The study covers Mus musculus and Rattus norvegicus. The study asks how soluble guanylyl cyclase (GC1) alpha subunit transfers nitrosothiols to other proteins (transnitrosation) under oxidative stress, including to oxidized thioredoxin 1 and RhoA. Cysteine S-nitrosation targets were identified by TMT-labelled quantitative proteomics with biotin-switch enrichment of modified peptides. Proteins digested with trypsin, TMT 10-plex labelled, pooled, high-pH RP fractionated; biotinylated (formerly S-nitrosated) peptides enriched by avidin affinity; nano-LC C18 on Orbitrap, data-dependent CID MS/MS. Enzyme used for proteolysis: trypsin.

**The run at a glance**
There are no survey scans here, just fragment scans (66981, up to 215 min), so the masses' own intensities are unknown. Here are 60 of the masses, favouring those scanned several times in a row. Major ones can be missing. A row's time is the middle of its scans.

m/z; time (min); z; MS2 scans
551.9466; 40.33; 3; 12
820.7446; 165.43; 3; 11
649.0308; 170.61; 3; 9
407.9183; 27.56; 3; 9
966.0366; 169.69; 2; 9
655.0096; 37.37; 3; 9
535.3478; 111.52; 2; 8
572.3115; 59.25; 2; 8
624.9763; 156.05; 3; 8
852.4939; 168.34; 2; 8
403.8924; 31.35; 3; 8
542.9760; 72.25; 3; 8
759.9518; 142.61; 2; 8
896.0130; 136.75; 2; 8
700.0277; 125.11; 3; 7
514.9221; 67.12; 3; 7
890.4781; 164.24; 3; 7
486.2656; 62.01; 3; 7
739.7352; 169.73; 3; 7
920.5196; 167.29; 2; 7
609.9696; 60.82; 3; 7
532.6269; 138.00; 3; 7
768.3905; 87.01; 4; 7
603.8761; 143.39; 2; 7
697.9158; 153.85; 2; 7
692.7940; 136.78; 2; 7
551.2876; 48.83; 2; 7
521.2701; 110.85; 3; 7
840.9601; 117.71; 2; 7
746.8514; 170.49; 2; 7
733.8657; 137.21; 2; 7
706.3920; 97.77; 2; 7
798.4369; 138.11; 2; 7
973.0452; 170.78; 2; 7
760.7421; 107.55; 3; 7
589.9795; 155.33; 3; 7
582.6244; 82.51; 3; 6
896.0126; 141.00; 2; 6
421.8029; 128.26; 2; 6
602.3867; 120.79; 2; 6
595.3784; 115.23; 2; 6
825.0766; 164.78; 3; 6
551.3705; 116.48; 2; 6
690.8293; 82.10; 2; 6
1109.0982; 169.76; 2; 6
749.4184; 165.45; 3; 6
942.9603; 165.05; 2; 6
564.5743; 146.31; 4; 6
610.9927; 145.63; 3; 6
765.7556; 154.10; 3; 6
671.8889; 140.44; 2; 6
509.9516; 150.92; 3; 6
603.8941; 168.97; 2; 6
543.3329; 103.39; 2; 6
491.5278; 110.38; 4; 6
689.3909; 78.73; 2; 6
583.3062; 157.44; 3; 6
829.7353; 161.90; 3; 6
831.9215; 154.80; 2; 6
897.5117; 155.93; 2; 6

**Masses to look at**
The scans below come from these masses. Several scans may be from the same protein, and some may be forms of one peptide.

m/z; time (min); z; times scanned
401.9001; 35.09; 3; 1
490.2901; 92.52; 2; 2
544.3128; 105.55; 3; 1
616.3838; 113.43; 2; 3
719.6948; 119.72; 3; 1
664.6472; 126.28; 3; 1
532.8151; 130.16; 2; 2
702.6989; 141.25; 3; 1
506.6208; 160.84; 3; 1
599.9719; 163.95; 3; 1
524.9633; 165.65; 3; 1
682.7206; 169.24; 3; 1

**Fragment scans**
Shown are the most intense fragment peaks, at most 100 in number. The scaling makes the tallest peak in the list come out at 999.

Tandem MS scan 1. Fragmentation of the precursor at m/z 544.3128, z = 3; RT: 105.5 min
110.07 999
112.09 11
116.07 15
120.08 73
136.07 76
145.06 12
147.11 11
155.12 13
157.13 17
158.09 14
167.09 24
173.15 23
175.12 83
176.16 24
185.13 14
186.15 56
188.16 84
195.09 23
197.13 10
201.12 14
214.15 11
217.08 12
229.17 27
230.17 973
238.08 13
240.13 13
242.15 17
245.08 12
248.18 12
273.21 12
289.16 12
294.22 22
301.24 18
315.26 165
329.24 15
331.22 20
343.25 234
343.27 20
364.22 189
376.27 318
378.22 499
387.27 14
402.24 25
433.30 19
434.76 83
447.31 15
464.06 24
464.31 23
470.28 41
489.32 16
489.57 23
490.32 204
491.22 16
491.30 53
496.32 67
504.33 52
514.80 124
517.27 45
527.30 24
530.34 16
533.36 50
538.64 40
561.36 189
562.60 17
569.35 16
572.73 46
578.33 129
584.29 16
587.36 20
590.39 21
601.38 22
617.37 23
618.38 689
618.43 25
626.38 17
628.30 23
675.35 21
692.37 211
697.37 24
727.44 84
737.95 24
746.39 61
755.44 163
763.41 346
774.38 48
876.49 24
Peak assignments: 376.27 (y1 +K[TMT6plex]), 491.30 (y2 +D), 578.33 (y3 +S), 692.37 (y4 +N), 763.41 (y5 +A), 876.49 (y6 +I), 343.25 (b1 +[TMT6plex]-I), 490.32 (b2 +F), 561.36 (b3 +A), 618.38 (b4 +G), 755.44 (b5 +H), 378.22 (b5(2+)), 434.76 (b6(2+) +I), 470.28 (b7(2+) +A), 527.30 (b8(2+) +N), 675.35 (y4-NH3), 746.39 (y5-NH3), 315.26 (a1), 533.36 (a3), 590.39 (a4), 727.44 (a5), 538.64 (precursor-NH3(3+)), 157.13 (internal IA-CO), 167.09 (internal GH-CO), 185.13 (internal IA), 195.09 (internal GH), 110.07 (imm H), 120.08 (imm F), 230.17 (intact tag)
Top candidate: [TMT6plex]-IFAGHIANSDK[TMT6plex] (0.99)
Protein: Caspase-12 (Casp12, Q920D5, Rattus norvegicus)

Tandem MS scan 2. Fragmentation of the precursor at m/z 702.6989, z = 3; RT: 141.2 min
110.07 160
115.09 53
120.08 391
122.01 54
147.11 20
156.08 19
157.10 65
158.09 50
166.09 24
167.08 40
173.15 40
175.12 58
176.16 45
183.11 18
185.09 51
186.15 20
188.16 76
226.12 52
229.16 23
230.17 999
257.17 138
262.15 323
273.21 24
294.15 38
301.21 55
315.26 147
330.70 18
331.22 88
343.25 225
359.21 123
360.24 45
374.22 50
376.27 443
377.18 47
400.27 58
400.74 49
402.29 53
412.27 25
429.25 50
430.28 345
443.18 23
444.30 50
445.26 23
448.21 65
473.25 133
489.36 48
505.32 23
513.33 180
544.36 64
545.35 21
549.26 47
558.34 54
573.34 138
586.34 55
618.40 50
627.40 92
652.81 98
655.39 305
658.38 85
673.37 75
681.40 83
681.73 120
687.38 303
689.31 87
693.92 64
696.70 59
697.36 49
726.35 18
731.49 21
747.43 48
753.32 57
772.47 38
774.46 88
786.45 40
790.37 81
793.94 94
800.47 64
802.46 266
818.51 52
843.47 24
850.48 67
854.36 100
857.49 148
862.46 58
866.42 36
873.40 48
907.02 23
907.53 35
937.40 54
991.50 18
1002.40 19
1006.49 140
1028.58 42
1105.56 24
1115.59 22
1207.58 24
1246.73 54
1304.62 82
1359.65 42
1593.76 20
Peak assignments: 376.27 (y1 +K[TMT6plex]), 513.33 (y2 +H), 257.17 (y2(2+)), 330.70 (y3(2+) +F), 747.43 (y4 +S), 374.22 (y4(2+)), 862.46 (y5 +D), 991.50 (y6 +E), 1207.58 (y8 +SE), 1304.62 (y9 +P), 652.81 (y9(2+)), 726.35 (y10(2+) +F), 343.25 (b1 +[TMT6plex]-L), 430.28 (b2 +S), 655.39 (b4 +PQ), 802.46 (b5 +F), 1115.59 (b8 +PSE), 1359.65 (b10 +ED), 1593.76 (b12 +SF), 412.27 (b2-H2O), 315.26 (a1), 402.29 (a2), 627.40 (a4), 774.46 (a5), 696.70 (precursor-H2O(3+)), 443.18 (internal PSEE), 110.07 (imm H), 120.08 (imm F), 230.17 (intact tag)
Top candidate: [TMT6plex]-LSPQFPSEEDSFHK[TMT6plex] (0.99)
Protein: Translation initiation factor eIF2B subunit beta (Eif2b2, Q62818, Rattus norvegicus)
Probably co-isolated: [TMT6plex]-ITENIGC[Methylthio]VM[Oxidation]TGM[Oxidation]TADSR/3 at m/z 702.65, with 175.12 (y1), 262.15 (y2), 377.18 (y3), 444.30 (b2), 448.21 (y4), 549.26 (y5), 573.34 (b3), 687.38 (b4), 753.32 (y7), 800.47 (b5), 854.36 (y8), 857.49 (b6), 1006.49 (b7), 1105.56 (b8)

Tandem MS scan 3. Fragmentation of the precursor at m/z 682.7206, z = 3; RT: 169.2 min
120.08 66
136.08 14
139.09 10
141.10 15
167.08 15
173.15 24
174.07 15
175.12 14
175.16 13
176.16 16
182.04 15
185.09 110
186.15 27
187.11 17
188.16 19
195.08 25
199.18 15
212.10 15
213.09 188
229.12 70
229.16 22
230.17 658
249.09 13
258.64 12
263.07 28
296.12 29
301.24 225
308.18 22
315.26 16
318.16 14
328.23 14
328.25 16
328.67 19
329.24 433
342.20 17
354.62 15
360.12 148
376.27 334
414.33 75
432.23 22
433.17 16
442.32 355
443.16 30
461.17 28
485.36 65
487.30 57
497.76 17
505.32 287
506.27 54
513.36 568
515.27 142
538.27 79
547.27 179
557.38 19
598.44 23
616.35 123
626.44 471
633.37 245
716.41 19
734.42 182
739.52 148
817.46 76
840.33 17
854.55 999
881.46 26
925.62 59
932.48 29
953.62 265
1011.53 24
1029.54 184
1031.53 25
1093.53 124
Peak assignments: 376.27 (y1 +K[TMT6plex]), 505.32 (y2 +E), 633.37 (y3 +Q), 734.42 (y4 +T), 881.46 (y5 +M[Oxidation]), 1093.53 (y7 +PD), 547.27 (y7(2+)), 329.24 (b1 +[TMT6plex]-V), 442.32 (b2 +L), 513.36 (b3 +A), 626.44 (b4 +L), 739.52 (b5 +L), 854.55 (b6 +D), 953.62 (b7 +V), 487.30 (y2-H2O), 616.35 (y3-NH3), 308.18 (y3-H2O(2+)), 716.41 (y4-H2O), 817.46 (y5-CH4SO), 432.23 (y5-H2O(2+)), 932.48 (y6-CH4SO), 1029.54 (y7-CH4SO), 515.27 (y7-CH4SO(2+)), 538.27 (y7-H2O(2+)), 301.24 (a1), 414.33 (a2), 485.36 (a3), 598.44 (a4), 925.62 (a7), 185.09 (internal PD-CO), 213.09 (internal PD), 229.12 (internal LD), 249.09 (internal M[Oxidation]T), 263.07 (internal DM[Oxidation]), 342.20 (internal LLD), 360.12 (internal PDM[Oxidation]), 461.17 (internal PDM[Oxidation]T), 230.17 (intact tag)
Top candidate: [TMT6plex]-VLALLDVPDM[Oxidation]TQEK[TMT6plex] (0.99)
Protein: Golgi-resident adenosine 3',5'-bisphosphate 3'-phosphatase (Bpnt2, D4AD37, Rattus norvegicus)

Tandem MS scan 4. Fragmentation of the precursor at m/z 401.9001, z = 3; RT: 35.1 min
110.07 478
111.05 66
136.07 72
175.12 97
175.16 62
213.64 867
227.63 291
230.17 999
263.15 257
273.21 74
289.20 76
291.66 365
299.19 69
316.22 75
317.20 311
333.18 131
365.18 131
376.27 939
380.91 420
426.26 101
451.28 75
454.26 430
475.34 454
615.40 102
Peak assignments: 376.27 (y1 +K[TMT6plex]), 475.34 (y2 +V), 317.20 (b1 +[TMT6plex]-S), 454.26 (b2 +H), 227.63 (b2(2+)), 263.15 (b3(2+) +A), 291.66 (b4(2+) +G), 365.18 (b5(2+) +M[Oxidation]), 615.40 (y4-CH4SO), 289.20 (a1), 426.26 (a2), 110.07 (imm H), 230.17 (intact tag)
Top candidate: [TMT6plex]-SHAGM[Oxidation]VK[TMT6plex] (0.99)
Protein: Golgi-resident adenosine 3',5'-bisphosphate 3'-phosphatase (Bpnt2, D4AD37, Rattus norvegicus)

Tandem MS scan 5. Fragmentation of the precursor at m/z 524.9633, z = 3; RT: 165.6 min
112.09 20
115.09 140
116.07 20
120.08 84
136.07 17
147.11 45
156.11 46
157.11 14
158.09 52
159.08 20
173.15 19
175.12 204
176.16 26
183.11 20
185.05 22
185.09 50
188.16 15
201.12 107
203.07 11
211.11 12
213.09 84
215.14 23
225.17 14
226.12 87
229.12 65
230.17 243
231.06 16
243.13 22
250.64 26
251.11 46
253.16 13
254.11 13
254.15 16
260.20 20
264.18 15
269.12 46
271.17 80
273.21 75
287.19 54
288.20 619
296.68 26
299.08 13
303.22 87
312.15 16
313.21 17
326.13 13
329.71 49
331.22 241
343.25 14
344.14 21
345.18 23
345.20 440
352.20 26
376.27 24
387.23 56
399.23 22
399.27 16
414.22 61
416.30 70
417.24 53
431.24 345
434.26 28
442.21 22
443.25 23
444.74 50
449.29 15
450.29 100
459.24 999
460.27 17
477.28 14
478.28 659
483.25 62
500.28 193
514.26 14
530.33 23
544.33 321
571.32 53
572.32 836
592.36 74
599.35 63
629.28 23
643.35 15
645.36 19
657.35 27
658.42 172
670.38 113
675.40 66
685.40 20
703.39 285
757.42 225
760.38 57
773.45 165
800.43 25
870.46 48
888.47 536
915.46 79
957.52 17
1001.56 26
Peak assignments: 175.12 (y1 +R), 288.20 (y2 +I), 500.28 (y4 +PD), 250.64 (y4(2+)), 599.35 (y5 +V), 670.38 (y6 +A), 757.42 (y7 +S), 331.22 (b1 +[TMT6plex]-T), 478.28 (b2 +F), 703.39 (b4 +PQ), 157.11 (y1-H2O), 158.09 (y1-NH3), 271.17 (y2-NH3), 483.25 (y4-NH3), 460.27 (b2-H2O), 957.52 (b7-NH3), 303.22 (a1), 450.29 (a2), 675.40 (a4), 312.15 (internal VPD), 112.09 (imm R-NH3), 120.08 (imm F), 230.17 (intact tag)
Top candidate: [TMT6plex]-TFPQLSAVPDIR (0.90)
Protein: D-glutamate cyclase, mitochondrial (Dglucy, D4A9W3, Rattus norvegicus)

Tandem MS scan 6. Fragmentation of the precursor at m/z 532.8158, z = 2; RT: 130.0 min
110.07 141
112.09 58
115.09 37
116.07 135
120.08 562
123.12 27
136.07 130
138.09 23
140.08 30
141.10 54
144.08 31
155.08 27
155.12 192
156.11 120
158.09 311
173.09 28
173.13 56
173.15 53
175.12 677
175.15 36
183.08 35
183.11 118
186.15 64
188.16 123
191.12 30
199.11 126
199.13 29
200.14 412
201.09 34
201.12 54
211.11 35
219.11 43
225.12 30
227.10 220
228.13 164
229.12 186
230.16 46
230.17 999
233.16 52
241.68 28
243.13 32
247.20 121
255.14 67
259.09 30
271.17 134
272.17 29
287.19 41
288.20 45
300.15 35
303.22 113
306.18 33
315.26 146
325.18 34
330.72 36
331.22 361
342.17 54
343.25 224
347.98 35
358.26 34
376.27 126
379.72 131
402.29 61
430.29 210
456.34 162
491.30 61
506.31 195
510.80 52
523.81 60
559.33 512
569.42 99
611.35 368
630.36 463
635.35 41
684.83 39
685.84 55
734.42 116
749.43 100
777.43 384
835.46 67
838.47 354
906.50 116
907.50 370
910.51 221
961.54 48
Peak assignments: 175.12 (y1 +R), 288.20 (y2 +L), 506.31 (y4 +AF), 635.35 (y5 +E), 734.42 (y6 +V), 331.22 (b1 +[TMT6plex]-T), 430.29 (b2 +V), 559.33 (b3 +E), 630.36 (b4 +A), 777.43 (b5 +F), 158.09 (y1-NH3), 271.17 (y2-NH3), 303.22 (a1), 402.29 (a2), 749.43 (a5), 523.81 (precursor-H2O(2+)), 300.15 (internal VEA), 112.09 (imm R-NH3), 120.08 (imm F), 230.17 (intact tag)
Top candidate: [TMT6plex]-TVEAFLR (0.99)
Protein: Translation initiation factor eIF2B subunit beta (Eif2b2, Q62818, Rattus norvegicus)

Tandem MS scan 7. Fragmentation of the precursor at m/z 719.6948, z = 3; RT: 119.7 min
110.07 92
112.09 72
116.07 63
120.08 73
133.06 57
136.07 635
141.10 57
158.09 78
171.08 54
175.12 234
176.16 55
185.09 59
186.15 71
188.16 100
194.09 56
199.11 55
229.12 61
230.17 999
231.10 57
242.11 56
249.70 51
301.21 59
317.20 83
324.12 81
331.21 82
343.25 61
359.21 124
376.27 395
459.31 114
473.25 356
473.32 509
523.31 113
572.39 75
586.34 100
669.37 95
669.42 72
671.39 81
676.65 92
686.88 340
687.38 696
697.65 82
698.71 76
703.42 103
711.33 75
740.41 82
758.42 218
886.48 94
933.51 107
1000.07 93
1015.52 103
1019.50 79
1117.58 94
Peak assignments: 376.27 (y1 +K[TMT6plex]), 523.31 (y2 +M[Oxidation]), 359.21 (b1 +[TMT6plex]-E), 473.25 (b2 +N), 586.34 (b3 +L), 687.38 (b4 +T), 758.42 (b5 +A), 886.48 (b6 +Q), 1015.52 (b7 +E), 459.31 (y2-CH4SO), 572.39 (y3-CH4SO), 669.37 (b4-H2O), 740.41 (b5-H2O), 331.21 (a1), 230.17 (intact tag)
Top candidate: [TMT6plex]-ENLTAQEM[Oxidation]ETELM[Oxidation]K[TMT6plex] (0.99)
Protein: Caspase-12 (Casp12, Q920D5, Rattus norvegicus)

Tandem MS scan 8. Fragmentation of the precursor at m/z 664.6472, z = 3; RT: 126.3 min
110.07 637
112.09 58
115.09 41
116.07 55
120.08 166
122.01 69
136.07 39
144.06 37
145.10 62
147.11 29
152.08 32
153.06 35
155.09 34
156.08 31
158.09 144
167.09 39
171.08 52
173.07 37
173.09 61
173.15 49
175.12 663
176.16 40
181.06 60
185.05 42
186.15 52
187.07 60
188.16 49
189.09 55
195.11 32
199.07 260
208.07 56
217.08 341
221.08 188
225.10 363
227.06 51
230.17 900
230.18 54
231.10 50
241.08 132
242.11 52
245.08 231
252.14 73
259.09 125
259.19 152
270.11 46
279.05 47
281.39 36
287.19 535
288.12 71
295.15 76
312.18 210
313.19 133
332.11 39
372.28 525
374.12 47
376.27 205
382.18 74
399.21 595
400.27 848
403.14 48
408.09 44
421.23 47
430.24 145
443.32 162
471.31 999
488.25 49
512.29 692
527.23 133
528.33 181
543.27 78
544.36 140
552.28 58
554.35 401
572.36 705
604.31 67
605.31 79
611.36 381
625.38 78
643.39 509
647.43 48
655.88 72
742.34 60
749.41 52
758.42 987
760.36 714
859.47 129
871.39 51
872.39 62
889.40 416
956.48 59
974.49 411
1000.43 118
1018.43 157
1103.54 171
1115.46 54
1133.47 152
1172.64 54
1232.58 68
Peak assignments: 175.12 (y1 +R), 312.18 (y2 +H), 399.21 (y3 +S), 512.29 (y4 +L), 611.36 (y5 +V), 760.36 (y6 +C[Methylthio]), 889.40 (y7 +E), 1018.43 (y8 +E), 1133.47 (y9 +D), 287.19 (b1 +[TMT6plex]-G), 400.27 (b2 +I), 471.31 (b3 +A), 572.36 (b4 +T), 643.39 (b5 +A), 758.42 (b6 +D), 859.47 (b7 +T), 974.49 (b8 +D), 1103.54 (b9 +E), 1232.58 (b10 +E), 158.09 (y1-NH3), 295.15 (y2-NH3), 382.18 (y3-NH3), 742.34 (y6-H2O), 871.39 (y7-H2O), 1000.43 (y8-H2O), 554.35 (b4-H2O), 625.38 (b5-H2O), 956.48 (b8-H2O), 259.19 (a1), 372.28 (a2), 443.32 (a3), 544.36 (a4), 145.10 (internal AT-CO), 173.09 (internal AT), 187.07 (internal AD), 189.09 (internal DT-CO), 199.07 (internal DT-H2O), 217.08 (internal DT), 225.10 (internal SH), 227.06 (internal DE-H2O), 231.10 (internal EE-CO), 241.08 (internal EE-H2O), 245.08 (internal DE), 259.09 (internal EE), 270.11 (internal TAD-H2O), 279.05 (internal EC[Methylthio]), 288.12 (internal TAD), 332.11 (internal DTD), 374.12 (internal DEE), 403.14 (internal ADTD), 408.09 (internal EEC[Methylthio]), 110.07 (imm H), 112.09 (imm R-NH3), 230.17 (intact tag)
Top candidate: [TMT6plex]-GIATADTDEEC[Methylthio]VLSHR (0.99)
Protein: Caspase-12 (Casp12, Q920D5, Rattus norvegicus)

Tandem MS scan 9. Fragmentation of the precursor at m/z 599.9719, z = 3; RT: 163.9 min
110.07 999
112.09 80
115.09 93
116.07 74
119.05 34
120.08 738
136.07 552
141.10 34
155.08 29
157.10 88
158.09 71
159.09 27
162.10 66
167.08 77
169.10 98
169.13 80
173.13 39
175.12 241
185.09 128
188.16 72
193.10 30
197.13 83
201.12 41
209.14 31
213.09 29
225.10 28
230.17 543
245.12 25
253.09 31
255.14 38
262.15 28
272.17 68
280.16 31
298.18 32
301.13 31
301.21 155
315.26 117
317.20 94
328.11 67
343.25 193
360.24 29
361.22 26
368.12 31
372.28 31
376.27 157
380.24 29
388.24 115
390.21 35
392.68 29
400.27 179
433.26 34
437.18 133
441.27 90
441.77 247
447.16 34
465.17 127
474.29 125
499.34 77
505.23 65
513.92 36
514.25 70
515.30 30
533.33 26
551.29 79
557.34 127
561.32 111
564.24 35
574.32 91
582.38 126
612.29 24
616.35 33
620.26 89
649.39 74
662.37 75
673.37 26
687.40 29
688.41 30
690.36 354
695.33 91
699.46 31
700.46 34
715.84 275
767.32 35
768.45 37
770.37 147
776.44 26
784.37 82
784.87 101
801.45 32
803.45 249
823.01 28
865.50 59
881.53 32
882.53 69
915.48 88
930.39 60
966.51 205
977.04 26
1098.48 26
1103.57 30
Peak assignments: 695.33 (y6), 343.25 (b1 +[TMT6plex]-L), 474.29 (b2 +M), 561.32 (b3 +S), 690.36 (b4 +E), 803.45 (b5 +L), 966.51 (b6 +Y), 1103.57 (b7 +H), 715.84 (b10(2+) +PDD), 784.37 (b11(2+) +H), 315.26 (a1), 533.33 (a3), 662.37 (a4), 328.11 (internal PDD), 368.12 (internal DDH), 465.17 (internal HPDD), 564.24 (internal PDDHV), 110.07 (imm H), 136.07 (imm Y), 230.17 (intact tag), 784.87 (b11(2+) 13C)
Top candidate: [TMT6plex]-LMSELYHPDDHVL (0.99)
Protein: Translation initiation factor eIF2B subunit beta (Eif2b2, Q62818, Rattus norvegicus)
Probably co-isolated: [TMT6plex]-SAWLSGYEDPVVSR/3 at m/z 598.98, with 175.12 (y1), 262.15 (y2), 361.22 (y3), 388.24 (b2), 557.34 (y5), 574.32 (b3), 687.40 (b4)

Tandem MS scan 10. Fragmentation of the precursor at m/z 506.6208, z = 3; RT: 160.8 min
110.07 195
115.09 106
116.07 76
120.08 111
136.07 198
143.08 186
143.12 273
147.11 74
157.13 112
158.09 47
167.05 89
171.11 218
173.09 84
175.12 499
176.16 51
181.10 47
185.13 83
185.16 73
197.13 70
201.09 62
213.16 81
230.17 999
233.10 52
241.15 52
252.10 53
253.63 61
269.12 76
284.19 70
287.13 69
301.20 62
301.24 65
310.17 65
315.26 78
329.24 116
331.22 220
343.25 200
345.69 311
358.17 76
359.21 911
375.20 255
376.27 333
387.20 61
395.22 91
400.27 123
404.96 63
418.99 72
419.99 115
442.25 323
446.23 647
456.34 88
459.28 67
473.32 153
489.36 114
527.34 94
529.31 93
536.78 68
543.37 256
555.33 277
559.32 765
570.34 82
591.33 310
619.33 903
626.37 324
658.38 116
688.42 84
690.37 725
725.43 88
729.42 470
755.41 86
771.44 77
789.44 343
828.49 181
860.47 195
Peak assignments: 175.12 (y1 +R), 375.20 (y3 +AE), 446.23 (y4 +A), 559.32 (y5 +L), 658.38 (y6 +V), 729.42 (y7 +A), 828.49 (y8 +V), 359.21 (b1 +[TMT6plex]-E), 619.33 (b3 +M[Oxidation]L), 690.37 (b4 +A), 789.44 (b5 +V), 860.47 (b6 +A), 158.09 (y1-NH3), 287.13 (y2-NH3), 358.17 (y3-NH3), 442.25 (b2-CH4SO), 555.33 (b3-CH4SO), 626.37 (b4-CH4SO), 725.43 (b5-CH4SO), 331.22 (a1), 591.33 (a3), 115.09 (internal AA-CO), 143.08 (internal AA), 143.12 (internal AV-CO), 157.13 (internal LA-CO), 171.11 (internal AV), 173.09 (internal AE-CO), 185.13 (internal LA), 185.16 (internal VL-CO), 201.09 (internal AE), 213.16 (internal VL), 284.19 (internal LAV), 230.17 (intact tag)
Top candidate: [TMT6plex]-EM[Oxidation]LAVAVLAAER (0.99)
Protein: Golgi-resident adenosine 3',5'-bisphosphate 3'-phosphatase (Bpnt2, D4AD37, Rattus norvegicus)

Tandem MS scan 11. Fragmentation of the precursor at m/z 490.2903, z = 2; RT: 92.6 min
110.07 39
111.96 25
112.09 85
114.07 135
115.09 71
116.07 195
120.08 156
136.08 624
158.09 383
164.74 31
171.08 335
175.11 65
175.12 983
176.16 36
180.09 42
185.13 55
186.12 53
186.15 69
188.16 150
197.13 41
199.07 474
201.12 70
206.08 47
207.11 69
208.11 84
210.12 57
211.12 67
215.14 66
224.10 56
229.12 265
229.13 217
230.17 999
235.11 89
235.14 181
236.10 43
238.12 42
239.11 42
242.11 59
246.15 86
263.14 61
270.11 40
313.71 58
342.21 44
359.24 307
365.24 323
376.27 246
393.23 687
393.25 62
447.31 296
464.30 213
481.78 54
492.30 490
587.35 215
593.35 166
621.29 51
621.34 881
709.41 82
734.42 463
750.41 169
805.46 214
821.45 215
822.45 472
Peak assignments: no assignments
Top candidate: not identified

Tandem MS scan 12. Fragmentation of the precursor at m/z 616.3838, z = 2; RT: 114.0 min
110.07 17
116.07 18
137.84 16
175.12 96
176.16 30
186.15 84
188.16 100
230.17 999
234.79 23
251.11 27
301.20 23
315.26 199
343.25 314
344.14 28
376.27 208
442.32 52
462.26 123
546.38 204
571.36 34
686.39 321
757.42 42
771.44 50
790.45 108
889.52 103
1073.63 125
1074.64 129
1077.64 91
Peak assignments: 376.27 (y1 +K[TMT6plex]), 546.38 (y3 +AV), 790.45 (y5 +ED), 889.52 (y6 +V), 343.25 (b1 +[TMT6plex]-I), 442.32 (b2 +V), 571.36 (b3 +E), 686.39 (b4 +D), 757.42 (b5 +A), 315.26 (a1), 344.14 (internal VED), 230.17 (intact tag)
Top candidate: [TMT6plex]-IVEDAVK[TMT6plex] (0.98)
Protein: D-glutamate cyclase, mitochondrial (Dglucy, D4A9W3, Rattus norvegicus)

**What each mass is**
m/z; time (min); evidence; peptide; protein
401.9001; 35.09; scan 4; [TMT6plex]-SHAGM[Oxidation]VK[TMT6plex]; Bpnt2
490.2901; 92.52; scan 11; unknown; -
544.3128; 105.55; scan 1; [TMT6plex]-IFAGHIANSDK[TMT6plex]; Casp12
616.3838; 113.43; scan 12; [TMT6plex]-IVEDAVK[TMT6plex]; Dglucy
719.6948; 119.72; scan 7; [TMT6plex]-ENLTAQEM[Oxidation]ETELM[Oxidation]K[TMT6plex]; Casp12
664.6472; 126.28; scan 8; [TMT6plex]-GIATADTDEEC[Methylthio]VLSHR; Casp12
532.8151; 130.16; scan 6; [TMT6plex]-TVEAFLR; Eif2b2
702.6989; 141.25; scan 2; [TMT6plex]-LSPQFPSEEDSFHK[TMT6plex]; Eif2b2
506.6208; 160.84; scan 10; [TMT6plex]-EM[Oxidation]LAVAVLAAER; Bpnt2
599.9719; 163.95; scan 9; [TMT6plex]-LMSELYHPDDHVL; Eif2b2
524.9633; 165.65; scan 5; [TMT6plex]-TFPQLSAVPDIR; Dglucy
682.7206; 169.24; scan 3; [TMT6plex]-VLALLDVPDM[Oxidation]TQEK[TMT6plex]; Bpnt2

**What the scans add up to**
- Scans 1, 7 and 8: 3 peptides of Caspase-12 (Casp12, Q920D5, Rattus norvegicus). These scans cover residues 72-82, 218-231 and 314-329 of its 420 residues.
- Scans 2, 6 and 9: 3 peptides of Translation initiation factor eIF2B subunit beta (Eif2b2, Q62818, Rattus norvegicus). These scans cover residues 173-179, 274-287 and 339-351 of its 351 residues.
- Scans 3, 4 and 10: 3 peptides of Golgi-resident adenosine 3',5'-bisphosphate 3'-phosphatase (Bpnt2, D4AD37, Rattus norvegicus). These scans cover residues 63-74, 242-248 and 271-284 of its 356 residues.
- Scans 5 and 12: 2 peptides of D-glutamate cyclase, mitochondrial (Dglucy, D4A9W3, Rattus norvegicus). These scans cover residues 87-98 and 402-408 of its 632 residues.